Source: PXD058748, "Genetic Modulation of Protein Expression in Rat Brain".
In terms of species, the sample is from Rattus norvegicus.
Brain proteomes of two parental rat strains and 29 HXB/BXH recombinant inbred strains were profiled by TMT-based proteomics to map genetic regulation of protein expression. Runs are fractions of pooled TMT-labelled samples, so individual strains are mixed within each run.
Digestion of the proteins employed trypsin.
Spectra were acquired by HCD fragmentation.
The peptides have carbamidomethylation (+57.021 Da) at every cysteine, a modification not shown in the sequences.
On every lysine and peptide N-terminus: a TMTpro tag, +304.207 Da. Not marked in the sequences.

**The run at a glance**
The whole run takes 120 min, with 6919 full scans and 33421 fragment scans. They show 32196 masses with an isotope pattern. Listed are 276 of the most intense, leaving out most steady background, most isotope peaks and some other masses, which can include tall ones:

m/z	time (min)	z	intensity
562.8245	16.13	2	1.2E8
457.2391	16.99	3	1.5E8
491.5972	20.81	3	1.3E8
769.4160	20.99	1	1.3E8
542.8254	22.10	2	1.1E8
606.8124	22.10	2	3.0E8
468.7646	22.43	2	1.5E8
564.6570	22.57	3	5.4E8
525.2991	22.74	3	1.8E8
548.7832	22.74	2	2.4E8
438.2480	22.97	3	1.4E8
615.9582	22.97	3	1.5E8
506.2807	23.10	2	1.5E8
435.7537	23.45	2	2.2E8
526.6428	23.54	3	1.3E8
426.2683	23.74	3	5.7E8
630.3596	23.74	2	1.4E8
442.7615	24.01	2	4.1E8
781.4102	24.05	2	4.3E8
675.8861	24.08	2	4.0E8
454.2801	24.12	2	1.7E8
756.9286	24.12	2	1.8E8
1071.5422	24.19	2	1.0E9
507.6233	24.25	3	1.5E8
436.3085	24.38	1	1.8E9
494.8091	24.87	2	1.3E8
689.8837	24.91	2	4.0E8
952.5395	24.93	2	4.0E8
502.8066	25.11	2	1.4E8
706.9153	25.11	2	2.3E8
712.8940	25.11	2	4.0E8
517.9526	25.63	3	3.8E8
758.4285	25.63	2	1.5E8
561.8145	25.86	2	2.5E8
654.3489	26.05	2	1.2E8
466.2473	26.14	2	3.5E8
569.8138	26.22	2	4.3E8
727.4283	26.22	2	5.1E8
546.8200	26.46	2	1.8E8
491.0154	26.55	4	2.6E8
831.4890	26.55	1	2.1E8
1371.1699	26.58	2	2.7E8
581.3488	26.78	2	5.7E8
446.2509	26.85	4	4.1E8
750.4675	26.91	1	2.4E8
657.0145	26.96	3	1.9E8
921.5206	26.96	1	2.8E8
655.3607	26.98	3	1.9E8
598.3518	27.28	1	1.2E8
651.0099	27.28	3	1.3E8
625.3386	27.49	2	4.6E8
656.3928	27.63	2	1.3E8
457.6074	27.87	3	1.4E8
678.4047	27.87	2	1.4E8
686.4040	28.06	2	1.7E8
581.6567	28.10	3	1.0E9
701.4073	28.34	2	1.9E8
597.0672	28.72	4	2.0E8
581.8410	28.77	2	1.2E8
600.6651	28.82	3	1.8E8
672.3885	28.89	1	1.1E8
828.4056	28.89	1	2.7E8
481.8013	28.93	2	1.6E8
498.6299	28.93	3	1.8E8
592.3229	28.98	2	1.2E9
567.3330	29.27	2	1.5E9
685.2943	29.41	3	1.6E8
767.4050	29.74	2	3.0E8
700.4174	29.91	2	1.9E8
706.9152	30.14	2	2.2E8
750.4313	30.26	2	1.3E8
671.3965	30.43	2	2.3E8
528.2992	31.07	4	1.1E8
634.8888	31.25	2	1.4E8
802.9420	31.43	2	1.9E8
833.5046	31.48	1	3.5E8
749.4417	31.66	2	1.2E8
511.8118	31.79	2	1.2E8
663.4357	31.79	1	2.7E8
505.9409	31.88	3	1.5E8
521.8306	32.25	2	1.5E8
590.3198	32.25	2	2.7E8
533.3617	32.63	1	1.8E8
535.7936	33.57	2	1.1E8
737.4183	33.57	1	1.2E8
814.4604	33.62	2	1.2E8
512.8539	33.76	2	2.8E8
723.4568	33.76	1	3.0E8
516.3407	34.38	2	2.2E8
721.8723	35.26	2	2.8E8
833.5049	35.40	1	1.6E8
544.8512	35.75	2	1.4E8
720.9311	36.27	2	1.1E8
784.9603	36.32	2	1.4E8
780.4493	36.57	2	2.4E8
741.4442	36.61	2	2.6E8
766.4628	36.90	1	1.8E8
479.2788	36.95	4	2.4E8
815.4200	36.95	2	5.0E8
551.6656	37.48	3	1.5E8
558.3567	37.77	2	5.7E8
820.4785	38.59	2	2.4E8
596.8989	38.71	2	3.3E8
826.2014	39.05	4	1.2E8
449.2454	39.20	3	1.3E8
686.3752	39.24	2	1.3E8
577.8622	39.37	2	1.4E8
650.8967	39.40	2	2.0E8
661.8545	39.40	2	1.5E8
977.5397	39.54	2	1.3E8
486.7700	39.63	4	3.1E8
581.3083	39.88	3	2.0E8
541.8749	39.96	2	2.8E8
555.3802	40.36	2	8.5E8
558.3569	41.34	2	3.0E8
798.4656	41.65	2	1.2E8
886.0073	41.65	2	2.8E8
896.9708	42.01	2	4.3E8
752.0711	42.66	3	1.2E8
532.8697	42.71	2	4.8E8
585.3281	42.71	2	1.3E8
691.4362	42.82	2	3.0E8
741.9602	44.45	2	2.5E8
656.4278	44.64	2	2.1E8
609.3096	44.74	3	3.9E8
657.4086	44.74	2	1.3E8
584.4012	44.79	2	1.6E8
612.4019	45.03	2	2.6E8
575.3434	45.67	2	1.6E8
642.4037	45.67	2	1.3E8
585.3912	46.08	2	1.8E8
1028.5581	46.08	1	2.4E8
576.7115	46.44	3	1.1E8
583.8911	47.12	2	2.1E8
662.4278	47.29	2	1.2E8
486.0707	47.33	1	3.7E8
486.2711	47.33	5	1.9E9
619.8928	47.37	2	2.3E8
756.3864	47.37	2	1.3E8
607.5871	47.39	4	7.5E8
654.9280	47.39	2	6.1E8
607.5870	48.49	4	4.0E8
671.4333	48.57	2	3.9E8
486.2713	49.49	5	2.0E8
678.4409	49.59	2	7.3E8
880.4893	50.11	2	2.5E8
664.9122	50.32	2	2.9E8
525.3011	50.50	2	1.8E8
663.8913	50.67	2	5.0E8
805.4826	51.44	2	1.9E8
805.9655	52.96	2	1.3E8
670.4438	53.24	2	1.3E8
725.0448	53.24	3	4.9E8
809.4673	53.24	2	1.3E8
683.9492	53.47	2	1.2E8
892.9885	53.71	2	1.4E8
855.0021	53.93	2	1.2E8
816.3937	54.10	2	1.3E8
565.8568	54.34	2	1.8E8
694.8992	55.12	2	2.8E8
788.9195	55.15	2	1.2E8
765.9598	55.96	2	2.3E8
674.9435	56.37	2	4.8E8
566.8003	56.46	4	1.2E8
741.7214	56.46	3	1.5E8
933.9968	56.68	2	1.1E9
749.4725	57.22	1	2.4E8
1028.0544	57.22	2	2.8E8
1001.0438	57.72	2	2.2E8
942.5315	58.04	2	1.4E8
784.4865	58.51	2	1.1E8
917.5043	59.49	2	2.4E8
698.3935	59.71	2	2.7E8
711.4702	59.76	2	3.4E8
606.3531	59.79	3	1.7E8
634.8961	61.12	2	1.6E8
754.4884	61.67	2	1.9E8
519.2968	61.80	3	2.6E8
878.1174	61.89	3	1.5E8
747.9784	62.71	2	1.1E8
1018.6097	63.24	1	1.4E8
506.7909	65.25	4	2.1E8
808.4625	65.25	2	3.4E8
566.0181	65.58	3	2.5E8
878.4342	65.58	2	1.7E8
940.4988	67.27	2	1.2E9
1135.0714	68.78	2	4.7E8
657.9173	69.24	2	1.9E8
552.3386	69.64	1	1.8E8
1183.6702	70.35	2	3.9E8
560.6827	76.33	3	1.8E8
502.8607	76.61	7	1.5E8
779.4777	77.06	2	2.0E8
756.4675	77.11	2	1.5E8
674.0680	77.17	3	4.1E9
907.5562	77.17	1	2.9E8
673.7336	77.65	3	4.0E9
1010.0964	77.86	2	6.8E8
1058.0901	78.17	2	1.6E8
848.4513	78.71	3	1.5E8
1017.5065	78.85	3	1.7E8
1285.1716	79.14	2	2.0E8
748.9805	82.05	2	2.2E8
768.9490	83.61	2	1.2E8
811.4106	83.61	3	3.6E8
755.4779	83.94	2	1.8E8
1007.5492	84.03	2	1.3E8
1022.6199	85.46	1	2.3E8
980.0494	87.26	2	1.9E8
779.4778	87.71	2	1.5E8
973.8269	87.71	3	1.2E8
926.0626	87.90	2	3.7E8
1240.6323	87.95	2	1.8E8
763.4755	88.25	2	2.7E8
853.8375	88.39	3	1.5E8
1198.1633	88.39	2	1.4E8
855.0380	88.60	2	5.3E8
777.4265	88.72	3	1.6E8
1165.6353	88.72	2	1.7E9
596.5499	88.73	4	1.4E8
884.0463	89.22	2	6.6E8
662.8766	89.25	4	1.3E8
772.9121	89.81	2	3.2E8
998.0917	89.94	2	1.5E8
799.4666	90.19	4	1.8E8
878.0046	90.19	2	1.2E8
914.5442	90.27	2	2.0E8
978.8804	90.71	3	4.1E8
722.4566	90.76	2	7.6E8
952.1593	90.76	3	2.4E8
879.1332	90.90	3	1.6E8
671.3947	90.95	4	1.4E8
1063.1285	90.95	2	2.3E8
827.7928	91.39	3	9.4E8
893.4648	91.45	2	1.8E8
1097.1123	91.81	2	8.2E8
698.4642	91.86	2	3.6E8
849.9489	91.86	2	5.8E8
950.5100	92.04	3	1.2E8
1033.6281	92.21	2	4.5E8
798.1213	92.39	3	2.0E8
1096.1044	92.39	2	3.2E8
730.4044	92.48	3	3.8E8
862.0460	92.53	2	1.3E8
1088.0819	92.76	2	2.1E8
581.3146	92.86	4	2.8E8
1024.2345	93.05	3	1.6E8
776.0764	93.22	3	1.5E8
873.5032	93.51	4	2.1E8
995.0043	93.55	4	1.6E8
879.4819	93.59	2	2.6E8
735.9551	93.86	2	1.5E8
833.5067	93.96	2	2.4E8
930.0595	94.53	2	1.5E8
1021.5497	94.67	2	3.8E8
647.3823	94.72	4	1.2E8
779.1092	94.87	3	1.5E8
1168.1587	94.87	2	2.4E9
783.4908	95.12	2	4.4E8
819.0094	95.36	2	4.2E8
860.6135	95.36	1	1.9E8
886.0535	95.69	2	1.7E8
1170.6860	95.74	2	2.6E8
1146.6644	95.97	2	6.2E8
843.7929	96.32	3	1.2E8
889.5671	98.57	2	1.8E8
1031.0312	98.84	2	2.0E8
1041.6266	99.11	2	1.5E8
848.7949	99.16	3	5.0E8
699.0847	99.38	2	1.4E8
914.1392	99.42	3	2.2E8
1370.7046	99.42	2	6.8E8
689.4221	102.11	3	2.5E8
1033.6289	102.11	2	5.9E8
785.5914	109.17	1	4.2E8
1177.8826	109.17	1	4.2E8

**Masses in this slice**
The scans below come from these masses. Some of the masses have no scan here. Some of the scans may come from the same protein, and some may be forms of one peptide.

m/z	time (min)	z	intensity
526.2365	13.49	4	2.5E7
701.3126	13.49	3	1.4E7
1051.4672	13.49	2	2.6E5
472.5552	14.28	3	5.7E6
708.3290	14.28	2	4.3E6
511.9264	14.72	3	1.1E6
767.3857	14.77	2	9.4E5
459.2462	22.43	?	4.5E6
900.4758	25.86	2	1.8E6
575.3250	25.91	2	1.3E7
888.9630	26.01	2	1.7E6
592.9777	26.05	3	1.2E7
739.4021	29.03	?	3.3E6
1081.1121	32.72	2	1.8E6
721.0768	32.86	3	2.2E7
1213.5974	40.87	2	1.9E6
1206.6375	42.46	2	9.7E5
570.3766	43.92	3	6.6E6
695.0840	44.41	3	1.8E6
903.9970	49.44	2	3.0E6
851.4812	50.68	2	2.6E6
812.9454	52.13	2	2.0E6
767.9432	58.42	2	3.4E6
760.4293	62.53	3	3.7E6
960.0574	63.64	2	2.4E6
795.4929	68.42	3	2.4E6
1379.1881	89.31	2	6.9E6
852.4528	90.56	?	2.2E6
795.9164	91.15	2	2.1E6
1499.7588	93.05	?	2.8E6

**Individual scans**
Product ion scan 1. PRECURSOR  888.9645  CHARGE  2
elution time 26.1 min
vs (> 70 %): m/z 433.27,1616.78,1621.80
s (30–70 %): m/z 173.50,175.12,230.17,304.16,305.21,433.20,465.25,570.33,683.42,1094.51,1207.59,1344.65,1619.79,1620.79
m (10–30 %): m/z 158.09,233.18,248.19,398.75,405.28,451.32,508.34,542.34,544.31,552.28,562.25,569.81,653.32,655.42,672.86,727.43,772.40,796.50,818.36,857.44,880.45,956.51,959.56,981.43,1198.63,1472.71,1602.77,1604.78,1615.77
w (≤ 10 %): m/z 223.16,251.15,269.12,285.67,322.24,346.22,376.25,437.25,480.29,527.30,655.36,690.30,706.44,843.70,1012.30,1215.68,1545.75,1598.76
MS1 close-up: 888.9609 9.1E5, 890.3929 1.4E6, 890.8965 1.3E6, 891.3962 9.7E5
Labelled peaks: 175.12 [y1], 304.16 [y2], 433.20 [y3], 562.25 [y4], 690.30 [y5], 818.36 [y6], 981.43 [y7], 1094.51 [y8], 1207.59 [y9], 1344.65 [y10], 433.27 [b1], 570.33 [b2], 683.42 [b3], 796.50 [b4], 959.56 [b5], 480.29 [b5^2], 544.31 [b6^2], 1215.68 [b7], 672.86 [b8^2], 158.09 [y1-NH3], 405.28 [a1], 542.34 [a2], 655.42 [a3], 880.45 [precursor-NH3^2], 223.16 [int HL-CO], 251.15 [int HL], 527.30 [int HLLY], 305.21 [cleaved tag]
Rank 1: QHLLYQQEEER (confidence 99%)
From: Protein piccolo (Pclo, Q9JKS6)

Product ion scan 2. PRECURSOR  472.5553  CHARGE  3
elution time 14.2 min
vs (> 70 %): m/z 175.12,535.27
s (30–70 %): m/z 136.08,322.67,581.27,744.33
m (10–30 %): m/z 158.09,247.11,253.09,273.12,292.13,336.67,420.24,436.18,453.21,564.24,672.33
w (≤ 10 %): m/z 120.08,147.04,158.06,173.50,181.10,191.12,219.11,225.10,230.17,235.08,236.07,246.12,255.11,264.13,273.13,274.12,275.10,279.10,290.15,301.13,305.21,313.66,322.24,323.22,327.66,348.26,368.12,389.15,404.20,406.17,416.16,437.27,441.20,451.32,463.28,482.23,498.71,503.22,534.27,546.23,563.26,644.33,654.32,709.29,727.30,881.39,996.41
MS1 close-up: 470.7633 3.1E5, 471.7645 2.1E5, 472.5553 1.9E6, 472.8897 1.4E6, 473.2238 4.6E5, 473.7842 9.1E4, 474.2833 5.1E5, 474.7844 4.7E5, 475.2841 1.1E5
Labelled peaks: 175.12 [y1], 290.15 [y2], 453.21 [y3], 581.27 [y4], 744.33 [y5], 881.39 [y6], 441.20 [y6^2], 996.41 [y7], 498.71 [y7^2], 420.24 [b1], 535.27 [b2], 672.33 [b3], 336.67 [b3^2], 482.23 [b5^2], 158.09 [y1-NH3], 273.12 [y2-NH3], 436.18 [y3-NH3], 563.26 [y4-H2O], 564.24 [y4-NH3], 727.30 [y5-NH3], 654.32 [b3-H2O], 327.66 [b3-H2O^2], 644.33 [a3], 225.10 [int DH-CO], 253.09 [int DH], 264.13 [int YQ-CO], 273.13 [int HY-CO], 279.10 [int YD], 292.13 [int YQ], 301.13 [int HY], 416.16 [int DHY], 136.08 [Imm-Y], 305.21 [cleaved tag]
Rank 1: DDHYQYDR (confidence 99%)
From: Protein piccolo (Pclo, Q9JKS6)

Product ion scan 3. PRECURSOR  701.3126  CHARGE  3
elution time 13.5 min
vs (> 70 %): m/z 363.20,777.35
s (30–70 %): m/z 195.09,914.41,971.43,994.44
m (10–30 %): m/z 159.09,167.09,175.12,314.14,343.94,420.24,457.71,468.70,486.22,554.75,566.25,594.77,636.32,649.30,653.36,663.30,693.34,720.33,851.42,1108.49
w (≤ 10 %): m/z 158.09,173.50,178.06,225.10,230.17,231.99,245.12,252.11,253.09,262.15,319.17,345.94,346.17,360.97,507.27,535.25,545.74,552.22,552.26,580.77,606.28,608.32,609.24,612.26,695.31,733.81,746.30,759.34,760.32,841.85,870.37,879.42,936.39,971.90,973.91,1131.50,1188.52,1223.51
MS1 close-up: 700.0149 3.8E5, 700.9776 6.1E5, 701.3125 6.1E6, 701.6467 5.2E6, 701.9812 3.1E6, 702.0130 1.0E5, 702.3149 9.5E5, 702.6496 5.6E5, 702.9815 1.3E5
Labelled peaks: 175.12 [y1], 262.15 [y2], 363.20 [y3], 535.25 [y5], 606.28 [y6], 663.30 [y7], 720.33 [y8], 777.35 [y9], 914.41 [y10], 457.71 [y10^2], 971.43 [y11], 486.22 [y11^2], 1108.49 [y12], 554.75 [y12^2], 1223.51 [y13], 612.26 [y13^2], 733.81 [y15^2], 841.85 [y17^2], 420.24 [b1], 507.27 [b2], 636.32 [b3], 693.34 [b4], 879.42 [b5], 994.44 [b6], 1131.50 [b7], 566.25 [b7^2], 1188.52 [b8], 594.77 [b8^2], 870.37 [b15^2], 158.09 [y1-NH3], 245.12 [y2-NH3], 346.17 [y3-NH3], 759.34 [y9-H2O], 760.32 [y9-NH3], 545.74 [y12-H2O^2], 608.32 [a3], 851.42 [a5], 695.31 [precursor-H2O^3], 167.09 [int HG-CO], 195.09 [int HG], 225.10 [int DH-CO], 252.11 [int GHG], 253.09 [int DH], 159.09 [Imm-W]
Rank 1: DSEGWDHGHGGGAGDTSR (confidence 99%)
From: Rabphilin-3A (Rph3a, P47709)

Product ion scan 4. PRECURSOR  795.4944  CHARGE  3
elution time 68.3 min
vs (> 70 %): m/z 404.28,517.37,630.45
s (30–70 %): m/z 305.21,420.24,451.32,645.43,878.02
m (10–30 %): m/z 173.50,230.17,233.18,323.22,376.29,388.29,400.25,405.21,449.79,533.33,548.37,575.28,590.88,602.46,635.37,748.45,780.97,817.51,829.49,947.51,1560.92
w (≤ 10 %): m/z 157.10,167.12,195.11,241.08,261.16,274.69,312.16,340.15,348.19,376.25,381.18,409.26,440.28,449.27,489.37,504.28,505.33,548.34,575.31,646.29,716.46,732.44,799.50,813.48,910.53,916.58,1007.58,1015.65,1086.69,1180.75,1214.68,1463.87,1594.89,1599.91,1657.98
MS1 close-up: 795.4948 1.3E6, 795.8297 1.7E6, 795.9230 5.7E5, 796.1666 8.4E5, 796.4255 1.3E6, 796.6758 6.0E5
Labelled peaks: 451.32 [y1], 748.45 [y4], 1180.75 [y5], 590.88 [y5^2], 1463.87 [y8], 732.44 [y8^2], 1560.92 [y9], 780.97 [y9^2], 1657.98 [y10], 829.49 [y10^2], 878.02 [y11^2], 404.28 [b1], 517.37 [b2], 630.45 [b3], 376.29 [a1], 489.37 [a2], 602.46 [a3], 167.12 [int PP-CO], 195.11 [int PP], 381.18 [int PPAD], 548.34 [int DK], 575.28 [int PPPPAD], 813.48 [int PPADK], 910.53 [int PPPADK], 305.21 [cleaved tag]
Rank 1: VLLPPPPADKPAEK (confidence 99%)
From: PDZ domain-containing protein 8 (Pdzd8, D3ZXY2)

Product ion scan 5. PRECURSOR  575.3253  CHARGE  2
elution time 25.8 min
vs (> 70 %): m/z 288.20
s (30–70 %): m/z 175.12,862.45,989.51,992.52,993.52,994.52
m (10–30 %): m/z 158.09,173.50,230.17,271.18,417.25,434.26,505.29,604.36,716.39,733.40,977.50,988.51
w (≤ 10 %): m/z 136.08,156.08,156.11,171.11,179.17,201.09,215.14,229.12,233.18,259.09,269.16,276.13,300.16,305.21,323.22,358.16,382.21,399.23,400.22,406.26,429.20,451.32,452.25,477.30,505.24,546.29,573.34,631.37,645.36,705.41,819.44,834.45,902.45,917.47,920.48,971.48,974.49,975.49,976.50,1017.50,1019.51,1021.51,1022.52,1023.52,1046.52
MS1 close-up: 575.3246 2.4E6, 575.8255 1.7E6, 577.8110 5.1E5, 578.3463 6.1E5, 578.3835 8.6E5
Labelled peaks: 175.12 [y1], 288.20 [y2], 417.25 [y3], 546.29 [y4], 645.36 [y5], 716.39 [y6], 434.26 [b1], 505.29 [b2], 604.36 [b3], 733.40 [b4], 862.45 [b5], 158.09 [y1-NH3], 271.18 [y2-NH3], 399.23 [y3-H2O], 400.22 [y3-NH3], 406.26 [a1], 477.30 [a2], 705.41 [a4], 834.45 [a5], 171.11 [int AV], 229.12 [int VE], 259.09 [int EE], 300.16 [int AVE], 358.16 [int VEE], 429.20 [int AVEE], 305.21 [cleaved tag]
Rank 1: EAVEEIR (confidence 98%)
From: Phospholipid-transporting ATPase (Atp9a, A0A8I6GI47)

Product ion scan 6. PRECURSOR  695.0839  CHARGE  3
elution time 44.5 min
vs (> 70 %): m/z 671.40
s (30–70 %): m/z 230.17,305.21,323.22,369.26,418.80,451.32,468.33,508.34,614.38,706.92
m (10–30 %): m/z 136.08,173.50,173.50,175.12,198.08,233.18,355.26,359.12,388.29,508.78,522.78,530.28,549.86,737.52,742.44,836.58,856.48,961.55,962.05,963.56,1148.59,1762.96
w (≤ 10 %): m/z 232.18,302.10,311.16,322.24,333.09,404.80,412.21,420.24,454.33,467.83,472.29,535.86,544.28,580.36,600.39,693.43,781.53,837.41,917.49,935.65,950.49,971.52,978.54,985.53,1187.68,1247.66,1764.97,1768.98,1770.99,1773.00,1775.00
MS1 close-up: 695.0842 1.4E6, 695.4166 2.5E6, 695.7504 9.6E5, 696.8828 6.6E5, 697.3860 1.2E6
Labelled peaks: 451.32 [y1], 508.34 [y2], 671.40 [y3], 742.44 [y4], 856.48 [y5], 985.53 [y6], 1148.59 [y7], 1247.66 [y8], 737.52 [b1], 369.26 [b1^2], 836.58 [b2], 418.80 [b2^2], 935.65 [b3], 468.33 [b3^2], 549.86 [b4^2], 614.38 [b5^2], 706.92 [b7^2], 136.08 [Imm-Y], 305.21 [cleaved tag]
Rank 1: KVVYENAYGK (confidence 99%)
From: Thioredoxin reductase 1, cytoplasmic (Txnrd1, O89049)

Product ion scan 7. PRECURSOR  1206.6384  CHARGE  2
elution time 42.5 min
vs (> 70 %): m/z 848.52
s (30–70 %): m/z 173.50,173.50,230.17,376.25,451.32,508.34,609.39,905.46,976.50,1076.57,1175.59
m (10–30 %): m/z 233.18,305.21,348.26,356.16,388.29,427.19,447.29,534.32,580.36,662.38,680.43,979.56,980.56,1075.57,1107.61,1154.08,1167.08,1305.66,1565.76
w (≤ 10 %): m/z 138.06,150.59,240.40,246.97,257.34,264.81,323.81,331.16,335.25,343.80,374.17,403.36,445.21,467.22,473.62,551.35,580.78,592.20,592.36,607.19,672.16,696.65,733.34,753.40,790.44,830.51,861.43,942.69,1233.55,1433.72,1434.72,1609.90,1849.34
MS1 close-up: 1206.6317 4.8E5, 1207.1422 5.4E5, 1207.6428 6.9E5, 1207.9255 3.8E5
Labelled peaks: 451.32 [y1], 508.34 [y2], 609.39 [y3], 680.43 [y4], 848.52 [y6], 979.56 [y7], 1107.61 [y9], 376.25 [b1], 447.29 [b2], 534.32 [b3], 662.38 [b4], 790.44 [b5], 905.46 [b6], 976.50 [b7], 1075.57 [b8], 1305.66 [b10], 1433.72 [b12], 592.36 [y3-NH3], 830.51 [y6-H2O], 348.26 [a1], 305.21 [cleaved tag], 980.56 [y7 isotope], 1434.72 [b12 isotope]
Rank 1: AASQQDAVTEGAMPAATGK (confidence 99%)
From: Myb-binding protein 1A (Mybbp1a, O35821)

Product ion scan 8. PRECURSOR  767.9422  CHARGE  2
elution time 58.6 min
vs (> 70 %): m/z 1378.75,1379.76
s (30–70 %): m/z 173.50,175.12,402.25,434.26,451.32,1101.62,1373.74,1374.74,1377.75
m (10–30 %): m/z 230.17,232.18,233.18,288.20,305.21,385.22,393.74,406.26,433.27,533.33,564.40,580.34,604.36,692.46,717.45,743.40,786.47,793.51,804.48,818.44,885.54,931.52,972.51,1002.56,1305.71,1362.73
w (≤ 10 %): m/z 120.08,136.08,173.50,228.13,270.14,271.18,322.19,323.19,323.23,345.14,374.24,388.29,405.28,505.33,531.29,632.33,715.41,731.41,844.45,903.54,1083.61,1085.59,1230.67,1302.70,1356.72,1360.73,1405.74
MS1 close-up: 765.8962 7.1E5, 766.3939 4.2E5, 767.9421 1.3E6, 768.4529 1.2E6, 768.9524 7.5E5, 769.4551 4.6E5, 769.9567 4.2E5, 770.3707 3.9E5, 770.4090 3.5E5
Labelled peaks: 175.12 [y1], 288.20 [y2], 402.25 [y3], 531.29 [y4], 632.33 [y5], 731.41 [y6], 818.44 [y7], 931.52 [y8], 1002.56 [y9], 1101.62 [y10], 434.26 [b1], 533.33 [b2], 604.36 [b3], 717.45 [b4], 804.48 [b5], 903.54 [b6], 271.18 [y2-NH3], 385.22 [y3-NH3], 1083.61 [y10-H2O], 786.47 [b5-H2O], 885.54 [b6-H2O], 406.26 [a1], 505.33 [a2], 345.14 [int TEN], 305.21 [cleaved tag]
Rank 1: EVAISVTENIR (confidence 99%)
From: Brain and acute leukemia cytoplasmic protein (Baalc, Q920K5)

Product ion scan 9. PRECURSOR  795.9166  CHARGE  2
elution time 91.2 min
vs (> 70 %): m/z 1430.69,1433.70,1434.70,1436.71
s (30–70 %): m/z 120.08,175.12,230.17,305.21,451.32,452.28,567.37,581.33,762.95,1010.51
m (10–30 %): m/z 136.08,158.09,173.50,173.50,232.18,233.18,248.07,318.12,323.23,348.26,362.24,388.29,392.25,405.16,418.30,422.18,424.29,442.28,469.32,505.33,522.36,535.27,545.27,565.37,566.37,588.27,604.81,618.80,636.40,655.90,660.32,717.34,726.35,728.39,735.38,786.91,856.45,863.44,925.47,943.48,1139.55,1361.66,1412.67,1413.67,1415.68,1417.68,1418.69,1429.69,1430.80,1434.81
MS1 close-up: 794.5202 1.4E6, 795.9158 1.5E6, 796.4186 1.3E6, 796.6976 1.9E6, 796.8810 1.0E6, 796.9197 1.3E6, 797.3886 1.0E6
Labelled peaks: 175.12 [y1], 422.18 [y3], 535.27 [y4], 735.38 [y6], 863.44 [y7], 1010.51 [y8], 1139.55 [y9], 452.28 [b1], 581.33 [b2], 728.39 [b3], 856.45 [b4], 943.48 [b5], 158.09 [y1-NH3], 318.12 [y2-NH3], 405.16 [y3-NH3], 925.47 [b5-H2O], 424.29 [a1], 786.91 [precursor-H2O^2], 120.08 [Imm-F], 305.21 [cleaved tag]
Rank 1: FEFQSLLSCR (confidence 99%)
From: Polyisoprenoid diphosphate/phosphate phosphohydrolase PLPP6 (Plpp6, Q66H88)

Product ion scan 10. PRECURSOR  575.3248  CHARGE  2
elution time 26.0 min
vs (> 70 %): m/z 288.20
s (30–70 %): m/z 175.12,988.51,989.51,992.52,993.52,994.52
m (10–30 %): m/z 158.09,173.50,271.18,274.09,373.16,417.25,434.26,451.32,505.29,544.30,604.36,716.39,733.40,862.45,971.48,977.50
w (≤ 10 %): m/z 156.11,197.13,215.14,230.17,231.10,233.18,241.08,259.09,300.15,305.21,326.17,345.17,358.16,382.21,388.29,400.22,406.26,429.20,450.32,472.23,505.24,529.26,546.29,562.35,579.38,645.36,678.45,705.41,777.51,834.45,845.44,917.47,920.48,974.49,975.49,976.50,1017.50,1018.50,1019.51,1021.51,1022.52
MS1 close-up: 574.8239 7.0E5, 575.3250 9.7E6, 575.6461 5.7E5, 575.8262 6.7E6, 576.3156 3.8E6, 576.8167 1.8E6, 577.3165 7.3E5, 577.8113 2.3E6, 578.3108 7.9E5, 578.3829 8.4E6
Same precursor as scan 5 and at about the same time. Recurring here: scan 5's b4, b5, y1, y2, y3, y4, y5 and y6.
Labelled peaks: 175.12 [y1], 288.20 [y2], 417.25 [y3], 546.29 [y4], 645.36 [y5], 716.39 [y6], 434.26 [b1], 505.29 [b2], 604.36 [b3], 733.40 [b4], 862.45 [b5], 158.09 [y1-NH3], 271.18 [y2-NH3], 400.22 [y3-NH3], 529.26 [y4-NH3], 406.26 [a1], 705.41 [a4], 834.45 [a5], 231.10 [int EE-CO], 241.08 [int EE-H2O], 259.09 [int EE], 300.15 [int AVE], 358.16 [int VEE], 429.20 [int AVEE], 305.21 [cleaved tag]
Rank 1: EAVEEIR (confidence 99%)
From: Phospholipid-transporting ATPase (Atp9a, A0A8I6GI47)

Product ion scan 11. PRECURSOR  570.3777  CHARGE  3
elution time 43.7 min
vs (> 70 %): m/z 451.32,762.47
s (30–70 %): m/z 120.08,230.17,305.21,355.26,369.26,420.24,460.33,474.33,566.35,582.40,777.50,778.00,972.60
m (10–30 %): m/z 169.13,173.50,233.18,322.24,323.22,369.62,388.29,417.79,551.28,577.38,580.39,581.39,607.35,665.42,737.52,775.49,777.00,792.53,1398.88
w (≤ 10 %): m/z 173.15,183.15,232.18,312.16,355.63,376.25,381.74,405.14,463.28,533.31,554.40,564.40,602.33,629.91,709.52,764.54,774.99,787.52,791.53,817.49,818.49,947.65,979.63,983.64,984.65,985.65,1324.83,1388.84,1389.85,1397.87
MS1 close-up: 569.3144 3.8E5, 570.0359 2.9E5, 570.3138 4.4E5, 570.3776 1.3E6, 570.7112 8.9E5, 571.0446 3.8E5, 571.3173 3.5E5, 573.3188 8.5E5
Labelled peaks: 451.32 [y1], 566.35 [y2], 665.42 [y3], 762.47 [y4], 381.74 [y4^2], 972.60 [y6], 737.52 [b1], 369.26 [b1^2], 417.79 [b2^2], 947.65 [b3], 474.33 [b3^2], 629.91 [b6^2], 709.52 [a1], 312.16 [int PVD], 305.21 [cleaved tag]
Rank 1: KPIPVDK (confidence 99%)
From: Protein piccolo (Pclo, Q9JKS6)

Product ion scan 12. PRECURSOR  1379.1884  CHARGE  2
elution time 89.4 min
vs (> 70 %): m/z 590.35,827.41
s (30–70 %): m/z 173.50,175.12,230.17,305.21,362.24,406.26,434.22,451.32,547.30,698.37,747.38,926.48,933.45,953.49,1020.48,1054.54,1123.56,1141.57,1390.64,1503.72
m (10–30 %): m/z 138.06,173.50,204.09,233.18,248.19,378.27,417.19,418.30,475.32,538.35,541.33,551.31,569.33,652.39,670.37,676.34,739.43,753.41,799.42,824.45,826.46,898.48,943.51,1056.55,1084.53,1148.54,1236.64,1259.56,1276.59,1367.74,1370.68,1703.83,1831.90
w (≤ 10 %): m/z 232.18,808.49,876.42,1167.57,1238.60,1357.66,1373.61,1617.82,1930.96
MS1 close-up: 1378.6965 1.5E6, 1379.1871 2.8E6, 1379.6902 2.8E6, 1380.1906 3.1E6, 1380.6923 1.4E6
Labelled peaks: 175.12 [y1], 434.22 [y3], 547.30 [y4], 676.34 [y5], 747.38 [y6], 876.42 [y7], 933.45 [y8], 1020.48 [y9], 1148.54 [y10], 1276.59 [y11], 1390.64 [y12], 1503.72 [y13], 1703.83 [y15], 1831.90 [y16], 1930.96 [y17], 406.26 [b1], 569.33 [b2], 698.37 [b3], 827.41 [b4], 926.48 [b5], 1054.54 [b6], 1141.57 [b7], 1367.74 [b9], 417.19 [y3-NH3], 1259.56 [y11-NH3], 1373.61 [y12-NH3], 551.31 [b2-H2O], 1123.56 [b7-H2O], 1236.64 [b8-H2O], 378.27 [a1], 541.33 [a2], 670.37 [a3], 799.42 [a4], 898.48 [a5], 1370.68 [precursor-NH3^2], 305.21 [cleaved tag]
Rank 1: TYEEVQSIINQQSGEAEICVR (confidence 99%)
From: Protein piccolo (Pclo, Q9JKS6)
Likely co-fragmented peptide: GLDYAEMTATTLETESSNSK, charge 2, m/z 1378.69; its peaks: 451.32 [y1], 475.32 [b2], 538.35 [y2], 590.35 [b3], 652.39 [y3], 739.43 [y4], 753.41 [b4], 824.45 [b5], 826.46 [y5], 953.49 [b6], 1056.55 [y7], 1084.53 [b7], 1357.66 [b10]

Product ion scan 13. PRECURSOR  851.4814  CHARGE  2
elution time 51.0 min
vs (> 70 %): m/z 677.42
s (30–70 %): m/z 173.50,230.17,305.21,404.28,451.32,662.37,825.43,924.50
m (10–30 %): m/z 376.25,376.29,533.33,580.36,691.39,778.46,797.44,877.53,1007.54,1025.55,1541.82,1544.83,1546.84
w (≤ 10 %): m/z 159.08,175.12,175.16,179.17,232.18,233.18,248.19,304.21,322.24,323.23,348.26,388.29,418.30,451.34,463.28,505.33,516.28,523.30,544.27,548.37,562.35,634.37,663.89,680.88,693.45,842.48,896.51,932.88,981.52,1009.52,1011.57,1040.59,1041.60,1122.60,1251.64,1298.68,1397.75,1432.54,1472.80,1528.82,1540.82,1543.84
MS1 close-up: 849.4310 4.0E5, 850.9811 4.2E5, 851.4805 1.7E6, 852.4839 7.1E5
Labelled peaks: 451.32 [y1], 580.36 [y2], 677.42 [y3], 778.46 [y4], 877.53 [y5], 1040.59 [y6], 1298.68 [y8], 404.28 [b1], 533.33 [b2], 662.37 [b3], 825.43 [b4], 924.50 [b5], 1025.55 [b6], 1122.60 [b7], 1251.64 [b8], 562.35 [y2-H2O], 1007.54 [b6-H2O], 376.29 [a1], 505.33 [a2], 634.37 [a3], 797.44 [a4], 896.51 [a5], 842.48 [precursor-H2O^2], 305.21 [cleaved tag], 1041.60 [y6 isotope]
Rank 1: VEEYVTPEK (confidence 99%)
From: Lipoyl synthase, mitochondrial (Lias, Q5XIH4)

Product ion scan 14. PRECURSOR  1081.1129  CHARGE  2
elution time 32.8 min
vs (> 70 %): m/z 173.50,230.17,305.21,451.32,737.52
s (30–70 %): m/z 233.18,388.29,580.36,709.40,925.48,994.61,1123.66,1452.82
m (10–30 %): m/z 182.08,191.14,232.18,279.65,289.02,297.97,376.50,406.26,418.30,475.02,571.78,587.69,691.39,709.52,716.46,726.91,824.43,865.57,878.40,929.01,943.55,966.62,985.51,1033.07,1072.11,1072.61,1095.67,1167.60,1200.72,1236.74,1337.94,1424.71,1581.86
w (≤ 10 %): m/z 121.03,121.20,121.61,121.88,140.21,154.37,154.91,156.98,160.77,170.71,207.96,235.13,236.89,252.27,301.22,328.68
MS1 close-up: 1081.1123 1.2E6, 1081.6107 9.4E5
Labelled peaks: 451.32 [y1], 580.36 [y2], 709.40 [y3], 824.43 [y4], 925.48 [y5], 1167.60 [y7], 1424.71 [y9], 737.52 [b1], 865.57 [b2], 994.61 [b3], 1123.66 [b4], 1236.74 [b5], 1452.82 [b7], 726.91 [b7^2], 1581.86 [b8], 691.39 [y3-H2O], 709.52 [a1], 966.62 [a3], 1095.67 [a4], 1072.11 [precursor-H2O^2], 1072.61 [precursor-NH3^2], 305.21 [cleaved tag]
Rank 1: KQEELTDEEK (confidence 99%)
From: Rabphilin-3A (Rph3a, P47709)

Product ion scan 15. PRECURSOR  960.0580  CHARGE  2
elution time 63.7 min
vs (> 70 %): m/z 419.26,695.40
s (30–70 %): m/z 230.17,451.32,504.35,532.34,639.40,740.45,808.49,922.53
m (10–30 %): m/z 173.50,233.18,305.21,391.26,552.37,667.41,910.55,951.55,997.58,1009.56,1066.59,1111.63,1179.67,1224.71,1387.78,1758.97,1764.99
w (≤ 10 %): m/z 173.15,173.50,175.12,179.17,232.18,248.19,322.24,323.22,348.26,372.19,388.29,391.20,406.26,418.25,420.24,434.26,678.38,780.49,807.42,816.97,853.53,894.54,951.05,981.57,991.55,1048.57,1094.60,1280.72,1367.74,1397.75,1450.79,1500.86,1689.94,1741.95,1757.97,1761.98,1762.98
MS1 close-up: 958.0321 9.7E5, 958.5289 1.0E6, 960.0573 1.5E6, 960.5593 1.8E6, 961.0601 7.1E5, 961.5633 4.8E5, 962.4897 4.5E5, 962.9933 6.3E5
Labelled peaks: 451.32 [y1], 552.37 [y2], 639.40 [y3], 740.45 [y4], 853.53 [y5], 910.55 [y6], 997.58 [y7], 1111.63 [y8], 1224.71 [y9], 1387.78 [y10], 1500.86 [y11], 419.26 [b1], 532.34 [b2], 695.40 [b3], 808.49 [b4], 922.53 [b5], 1009.56 [b6], 1066.59 [b7], 1179.67 [b8], 1280.72 [b9], 1367.74 [b10], 1094.60 [y8-NH3], 678.38 [b3-NH3], 991.55 [b6-H2O], 1048.57 [b7-H2O], 1450.79 [b11-H2O], 391.26 [a1], 504.35 [a2], 667.41 [a3], 780.49 [a4], 894.54 [a5], 981.57 [a6], 951.05 [precursor-H2O^2], 951.55 [precursor-NH3^2], 372.19 [int LNSG], 391.20 [int YLN], 305.21 [cleaved tag]
Rank 1: NIYLNSGLTSTK (confidence 99%)
From: Disintegrin and metalloproteinase domain-containing protein 17 (Adam17, Q9Z1K9)

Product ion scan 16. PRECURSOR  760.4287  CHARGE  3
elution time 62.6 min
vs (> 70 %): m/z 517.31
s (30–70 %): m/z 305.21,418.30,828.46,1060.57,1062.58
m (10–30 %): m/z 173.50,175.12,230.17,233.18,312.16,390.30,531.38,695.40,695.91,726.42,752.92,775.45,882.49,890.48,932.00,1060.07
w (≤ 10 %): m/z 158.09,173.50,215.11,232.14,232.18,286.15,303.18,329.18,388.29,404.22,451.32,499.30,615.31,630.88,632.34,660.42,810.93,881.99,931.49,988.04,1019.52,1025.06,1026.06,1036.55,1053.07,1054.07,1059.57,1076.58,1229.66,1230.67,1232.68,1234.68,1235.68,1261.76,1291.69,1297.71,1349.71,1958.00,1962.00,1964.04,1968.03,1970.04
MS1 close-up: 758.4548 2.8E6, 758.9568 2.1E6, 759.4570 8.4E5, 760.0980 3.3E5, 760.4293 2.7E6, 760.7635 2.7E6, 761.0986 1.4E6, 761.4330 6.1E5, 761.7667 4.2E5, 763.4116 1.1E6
Labelled peaks: 175.12 [y1], 232.14 [y2], 303.18 [y3], 404.22 [y4], 517.31 [y5], 632.34 [y6], 828.46 [y8], 630.88 [y9^2], 695.40 [y10^2], 752.92 [y11^2], 931.49 [y14^2], 418.30 [b1], 531.38 [b2], 660.42 [b3], 775.45 [b4], 890.48 [b5], 1019.52 [b6], 726.42 [b7^2], 881.99 [b10^2], 1053.07 [b14^2], 158.09 [y1-NH3], 215.11 [y2-NH3], 286.15 [y3-NH3], 499.30 [y5-H2O], 615.31 [y6-NH3], 390.30 [a1], 312.16 [int PVD], 305.21 [cleaved tag], 695.91 [y10^2 isotope], 882.49 [b10^2 isotope], 932.00 [y14^2 isotope]
Rank 1: IIEDDEKPVDLTAGR (confidence 99%)
From: Protein piccolo (Pclo, Q9JKS6)

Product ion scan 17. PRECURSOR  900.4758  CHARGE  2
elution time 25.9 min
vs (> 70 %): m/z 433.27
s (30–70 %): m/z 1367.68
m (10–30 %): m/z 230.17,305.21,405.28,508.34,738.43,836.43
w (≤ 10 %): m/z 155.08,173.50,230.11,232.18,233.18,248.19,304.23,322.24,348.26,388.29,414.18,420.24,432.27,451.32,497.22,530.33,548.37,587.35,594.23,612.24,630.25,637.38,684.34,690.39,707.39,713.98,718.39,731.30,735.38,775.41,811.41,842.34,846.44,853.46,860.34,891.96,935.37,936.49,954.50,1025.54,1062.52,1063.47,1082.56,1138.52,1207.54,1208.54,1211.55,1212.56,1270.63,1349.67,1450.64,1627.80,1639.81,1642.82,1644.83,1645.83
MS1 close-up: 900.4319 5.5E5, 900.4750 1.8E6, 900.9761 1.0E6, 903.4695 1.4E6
Labelled peaks: 451.32 [y1], 508.34 [y2], 637.38 [y3], 738.43 [y4], 853.46 [y5], 954.50 [y6], 1025.54 [y7], 1082.56 [y8], 1270.63 [y10], 1367.68 [y11], 684.34 [y11^2], 433.27 [b1], 530.33 [b2], 587.35 [b3], 718.39 [b4], 775.41 [b5], 846.44 [b6], 1062.52 [b8], 836.43 [y5-NH3], 936.49 [y6-H2O], 1349.67 [y11-H2O], 405.28 [a1], 690.39 [a4], 891.96 [precursor-NH3^2], 155.08 [int PG], 230.11 [int GAT], 414.18 [int PGMGA], 305.21 [cleaved tag]
Rank 1: QPGMGATDTEGK (confidence 99%)
From: Protein piccolo (Pclo, Q9JKS6)

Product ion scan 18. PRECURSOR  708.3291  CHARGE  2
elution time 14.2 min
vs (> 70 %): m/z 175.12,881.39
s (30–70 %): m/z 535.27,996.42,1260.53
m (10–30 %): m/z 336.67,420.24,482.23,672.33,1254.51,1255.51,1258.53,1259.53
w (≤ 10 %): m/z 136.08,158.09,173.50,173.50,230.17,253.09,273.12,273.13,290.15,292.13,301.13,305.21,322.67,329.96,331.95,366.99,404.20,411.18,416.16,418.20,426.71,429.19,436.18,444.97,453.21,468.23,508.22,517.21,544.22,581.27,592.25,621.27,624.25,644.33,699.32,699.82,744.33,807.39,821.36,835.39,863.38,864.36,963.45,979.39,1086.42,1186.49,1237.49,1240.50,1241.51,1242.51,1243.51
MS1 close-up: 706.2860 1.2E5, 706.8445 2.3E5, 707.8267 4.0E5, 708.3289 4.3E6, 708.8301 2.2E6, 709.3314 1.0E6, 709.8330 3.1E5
The same neutral mass as scan 2, in a different charge state and at about the same time. Shared peaks include that scan's b5^2, y1, y2, y3, y4, y5, y6 and y7.
Labelled peaks: 175.12 [y1], 290.15 [y2], 453.21 [y3], 581.27 [y4], 744.33 [y5], 881.39 [y6], 996.42 [y7], 420.24 [b1], 535.27 [b2], 672.33 [b3], 835.39 [b4], 418.20 [b4^2], 963.45 [b5], 482.23 [b5^2], 621.27 [b7^2], 158.09 [y1-NH3], 273.12 [y2-NH3], 436.18 [y3-NH3], 863.38 [y6-H2O], 864.36 [y6-NH3], 979.39 [y7-NH3], 644.33 [a3], 807.39 [a4], 699.32 [precursor-H2O^2], 699.82 [precursor-NH3^2], 253.09 [int DH], 273.13 [int HY-CO], 292.13 [int YQ], 301.13 [int HY], 416.16 [int DHY], 429.19 [int HYQ], 544.22 [int DHYQ], 592.25 [int HYQY], 136.08 [Imm-Y], 305.21 [cleaved tag]
Rank 1: DDHYQYDR (confidence 99%)
From: Protein piccolo (Pclo, Q9JKS6)

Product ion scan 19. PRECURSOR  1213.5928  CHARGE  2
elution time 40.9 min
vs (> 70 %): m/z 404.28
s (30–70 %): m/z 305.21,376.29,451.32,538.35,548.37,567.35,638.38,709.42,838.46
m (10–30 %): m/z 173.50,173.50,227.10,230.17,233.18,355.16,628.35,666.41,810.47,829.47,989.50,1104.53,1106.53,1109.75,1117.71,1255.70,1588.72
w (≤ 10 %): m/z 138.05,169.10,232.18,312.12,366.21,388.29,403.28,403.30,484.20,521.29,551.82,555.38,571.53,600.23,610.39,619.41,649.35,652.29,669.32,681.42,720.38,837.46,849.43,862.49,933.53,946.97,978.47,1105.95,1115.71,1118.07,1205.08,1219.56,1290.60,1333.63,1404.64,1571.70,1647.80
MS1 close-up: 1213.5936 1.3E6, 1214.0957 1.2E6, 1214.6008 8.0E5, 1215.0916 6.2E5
Labelled peaks: 451.32 [y1], 538.35 [y2], 666.41 [y3], 829.47 [y4], 989.50 [y5], 1104.53 [y6], 1219.56 [y7], 1290.60 [y8], 1404.64 [y9], 1588.72 [y11], 404.28 [b1], 567.35 [b2], 638.38 [b3], 709.42 [b4], 838.46 [b5], 1571.70 [y11-NH3], 376.29 [a1], 610.39 [a3], 681.42 [a4], 810.47 [a5], 1205.08 [precursor-NH3^2], 227.10 [int EP], 600.23 [int PSNADD], 305.21 [cleaved tag]
Rank 1: VYAAEPSNADDCYQSK (confidence 99%)
From: Serine racemase (Srr, Q76EQ0)

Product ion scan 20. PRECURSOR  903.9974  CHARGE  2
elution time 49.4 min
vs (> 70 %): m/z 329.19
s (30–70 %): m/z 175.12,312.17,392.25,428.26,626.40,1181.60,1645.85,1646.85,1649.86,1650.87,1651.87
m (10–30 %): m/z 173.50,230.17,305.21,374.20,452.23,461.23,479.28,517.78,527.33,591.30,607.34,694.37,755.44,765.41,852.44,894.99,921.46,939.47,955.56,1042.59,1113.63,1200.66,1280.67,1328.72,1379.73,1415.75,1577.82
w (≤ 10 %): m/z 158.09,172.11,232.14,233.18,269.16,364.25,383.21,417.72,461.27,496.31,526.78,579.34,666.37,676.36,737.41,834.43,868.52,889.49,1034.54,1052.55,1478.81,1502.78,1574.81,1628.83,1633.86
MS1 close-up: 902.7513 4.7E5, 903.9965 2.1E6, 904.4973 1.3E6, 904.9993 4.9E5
Labelled peaks: 175.12 [y1], 232.14 [y2], 329.19 [y3], 428.26 [y4], 527.33 [y5], 626.40 [y6], 755.44 [y7], 868.52 [y8], 955.56 [y9], 1042.59 [y10], 1113.63 [y11], 1200.66 [y12], 1328.72 [y13], 1415.75 [y14], 392.25 [b1], 479.28 [b2], 607.34 [b3], 694.37 [b4], 765.41 [b5], 852.44 [b6], 939.47 [b7], 1052.55 [b8], 1181.60 [b9], 1280.67 [b10], 1379.73 [b11], 1478.81 [b12], 158.09 [y1-NH3], 312.17 [y3-NH3], 461.27 [b2-H2O], 676.36 [b4-H2O], 834.43 [b6-H2O], 921.46 [b7-H2O], 1034.54 [b8-H2O], 364.25 [a1], 579.34 [a3], 666.37 [a4], 737.41 [a5], 894.99 [precursor-H2O^2], 305.21 [cleaved tag]
Rank 1: SSQSASSLEVVVPGR (confidence 99%)
From: Breast cancer anti-estrogen resistance protein 1 (Bcar1, Q63767)

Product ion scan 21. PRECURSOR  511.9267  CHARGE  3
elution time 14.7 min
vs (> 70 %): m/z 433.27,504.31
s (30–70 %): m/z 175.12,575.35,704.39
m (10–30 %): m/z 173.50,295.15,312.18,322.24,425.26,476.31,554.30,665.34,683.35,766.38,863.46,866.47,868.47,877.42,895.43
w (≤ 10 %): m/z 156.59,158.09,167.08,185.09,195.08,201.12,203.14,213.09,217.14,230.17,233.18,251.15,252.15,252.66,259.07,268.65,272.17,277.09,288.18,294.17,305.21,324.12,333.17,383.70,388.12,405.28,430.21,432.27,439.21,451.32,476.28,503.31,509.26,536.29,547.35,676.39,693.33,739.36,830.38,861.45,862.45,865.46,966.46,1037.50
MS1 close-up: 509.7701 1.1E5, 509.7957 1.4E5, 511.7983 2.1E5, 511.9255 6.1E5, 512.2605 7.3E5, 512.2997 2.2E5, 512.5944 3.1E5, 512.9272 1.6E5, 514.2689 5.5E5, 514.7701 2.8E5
Labelled peaks: 175.12 [y1], 312.18 [y2], 156.59 [y2^2], 425.26 [y3], 554.30 [y4], 683.35 [y5], 830.38 [y6], 433.27 [b1], 504.31 [b2], 575.35 [b3], 704.39 [b4], 158.09 [y1-NH3], 294.17 [y2-H2O], 295.15 [y2-NH3], 536.29 [y4-H2O], 268.65 [y4-H2O^2], 665.34 [y5-H2O], 333.17 [y5-H2O^2], 766.38 [y6-CH4SO], 895.43 [y7-CH4SO], 966.46 [y8-CH4SO], 1037.50 [y9-CH4SO], 405.28 [a1], 476.31 [a2], 547.35 [a3], 676.39 [a4], 251.15 [int LH], 259.07 [int EM(+15.99)-H2O], 277.09 [int EM(+15.99)], 305.21 [cleaved tag]
Rank 1: QAAEM(+15.99)EELHR (confidence 99%)
From: Protein piccolo (Pclo, Q9JKS6) (or a close relative)

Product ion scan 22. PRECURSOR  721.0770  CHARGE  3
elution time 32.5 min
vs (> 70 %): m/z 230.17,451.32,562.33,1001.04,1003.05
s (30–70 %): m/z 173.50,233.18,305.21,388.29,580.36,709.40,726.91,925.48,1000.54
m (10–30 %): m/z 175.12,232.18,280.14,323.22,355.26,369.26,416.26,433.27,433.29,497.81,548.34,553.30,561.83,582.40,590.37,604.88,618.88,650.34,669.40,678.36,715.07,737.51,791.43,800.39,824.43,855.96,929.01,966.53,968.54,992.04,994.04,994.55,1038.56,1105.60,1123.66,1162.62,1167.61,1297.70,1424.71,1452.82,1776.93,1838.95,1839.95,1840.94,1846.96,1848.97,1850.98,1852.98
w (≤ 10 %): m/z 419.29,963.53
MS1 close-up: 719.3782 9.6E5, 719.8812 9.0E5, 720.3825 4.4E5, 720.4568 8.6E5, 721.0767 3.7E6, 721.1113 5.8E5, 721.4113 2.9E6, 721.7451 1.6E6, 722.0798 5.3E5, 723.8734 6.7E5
Same neutral mass as scan 14, at another charge and at about the same time. Shared peaks include scan 14's b7^2, y1, y2, y3, y4, y5, y7 and y9.
Labelled peaks: 451.32 [y1], 580.36 [y2], 709.40 [y3], 824.43 [y4], 925.48 [y5], 1038.56 [y6], 1167.61 [y7], 1424.71 [y9], 737.51 [b1], 369.26 [b1^2], 433.29 [b2^2], 497.81 [b3^2], 1123.66 [b4], 562.33 [b4^2], 618.88 [b5^2], 669.40 [b6^2], 1452.82 [b7], 726.91 [b7^2], 791.43 [b8^2], 855.96 [b9^2], 715.07 [precursor-H2O^3], 305.21 [cleaved tag]
Rank 1: KQEELTDEEK (confidence 99%)
From: Rabphilin-3A (Rph3a, P47709)

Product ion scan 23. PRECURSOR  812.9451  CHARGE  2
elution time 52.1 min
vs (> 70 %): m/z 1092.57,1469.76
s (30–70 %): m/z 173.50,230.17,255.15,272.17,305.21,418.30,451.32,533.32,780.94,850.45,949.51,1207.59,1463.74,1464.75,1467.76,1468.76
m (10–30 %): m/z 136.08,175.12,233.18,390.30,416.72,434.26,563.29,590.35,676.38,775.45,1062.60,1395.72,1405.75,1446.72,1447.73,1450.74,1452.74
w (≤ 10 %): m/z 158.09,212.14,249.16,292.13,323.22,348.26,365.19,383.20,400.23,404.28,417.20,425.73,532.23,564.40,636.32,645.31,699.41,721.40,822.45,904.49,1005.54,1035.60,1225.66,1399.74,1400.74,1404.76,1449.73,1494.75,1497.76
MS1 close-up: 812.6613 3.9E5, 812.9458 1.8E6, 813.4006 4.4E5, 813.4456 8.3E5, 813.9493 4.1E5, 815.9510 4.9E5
Labelled peaks: 175.12 [y1], 272.17 [y2], 400.23 [y3], 563.29 [y4], 676.38 [y5], 775.45 [y6], 904.49 [y7], 1005.54 [y8], 1092.57 [y9], 1207.59 [y10], 418.30 [b1], 533.32 [b2], 721.40 [b4], 850.45 [b5], 949.51 [b6], 1062.60 [b7], 1225.66 [b8], 158.09 [y1-NH3], 255.15 [y2-NH3], 383.20 [y3-NH3], 390.30 [a1], 822.45 [a5], 292.13 [int YQ], 417.20 [int STEV], 136.08 [Imm-Y], 305.21 [cleaved tag]
Rank 1: IDSTEVIYQPR (confidence 99%)
From: Serine/threonine-protein kinase STK11 (Stk11, D4AE59)

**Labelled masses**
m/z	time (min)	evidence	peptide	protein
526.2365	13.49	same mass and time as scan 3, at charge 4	DSEGWDHGHGGGAGDTSR	Rph3a
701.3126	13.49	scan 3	DSEGWDHGHGGGAGDTSR	Rph3a
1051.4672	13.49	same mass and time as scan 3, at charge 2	DSEGWDHGHGGGAGDTSR	Rph3a
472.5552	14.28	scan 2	DDHYQYDR	Pclo
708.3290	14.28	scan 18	DDHYQYDR	Pclo
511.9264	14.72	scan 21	QAAEM(+15.99)EELHR	Pclo (or a close relative)
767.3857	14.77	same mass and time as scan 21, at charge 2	QAAEM(+15.99)EELHR	Pclo (or a close relative)
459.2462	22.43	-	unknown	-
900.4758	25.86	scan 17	QPGMGATDTEGK	Pclo
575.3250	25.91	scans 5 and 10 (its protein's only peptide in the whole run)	EAVEEIR	Atp9a (rests on one peptide)
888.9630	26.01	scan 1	QHLLYQQEEER	Pclo
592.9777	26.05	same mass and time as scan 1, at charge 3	QHLLYQQEEER	Pclo
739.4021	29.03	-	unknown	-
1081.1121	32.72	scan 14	KQEELTDEEK	Rph3a
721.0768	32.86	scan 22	KQEELTDEEK	Rph3a
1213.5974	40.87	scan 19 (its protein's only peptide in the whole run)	VYAAEPSNADDCYQSK	Srr (rests on one peptide)
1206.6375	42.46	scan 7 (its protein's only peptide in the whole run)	AASQQDAVTEGAMPAATGK	Mybbp1a (rests on one peptide)
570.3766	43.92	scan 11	KPIPVDK	Pclo
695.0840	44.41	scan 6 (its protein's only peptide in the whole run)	KVVYENAYGK	Txnrd1 (rests on one peptide)
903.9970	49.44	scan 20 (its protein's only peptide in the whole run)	SSQSASSLEVVVPGR	Bcar1 (rests on one peptide)
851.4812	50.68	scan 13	VEEYVTPEK	Lias
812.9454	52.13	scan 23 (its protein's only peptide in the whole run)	IDSTEVIYQPR	Stk11 (rests on one peptide)
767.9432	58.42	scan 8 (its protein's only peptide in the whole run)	EVAISVTENIR	Baalc (rests on one peptide)
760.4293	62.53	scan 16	IIEDDEKPVDLTAGR	Pclo
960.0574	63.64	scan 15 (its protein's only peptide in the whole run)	NIYLNSGLTSTK	Adam17 (rests on one peptide)
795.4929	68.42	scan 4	VLLPPPPADKPAEK	Pdzd8
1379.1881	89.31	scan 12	TYEEVQSIINQQSGEAEICVR	Pclo
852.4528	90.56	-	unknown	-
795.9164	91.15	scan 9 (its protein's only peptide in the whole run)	FEFQSLLSCR	Plpp6 (rests on one peptide)
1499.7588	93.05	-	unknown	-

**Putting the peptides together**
- Scans 1, 2, 11, 12, 16, 17, 18 and 21: 7 peptides of Protein piccolo (Pclo, Q9JKS6). These scans cover residues 1189-1195, 1791-1800, 2867-2881, 2916-2923, 3210-3220, 4513-4533 and 4936-4947 of its 5085 residues. 1 of the peptides could also come from a close relative.
- Scans 3, 14 and 22: 2 peptides of Rabphilin-3A (Rph3a, P47709). These scans cover residues 42-51 and 244-261 of its 684 residues.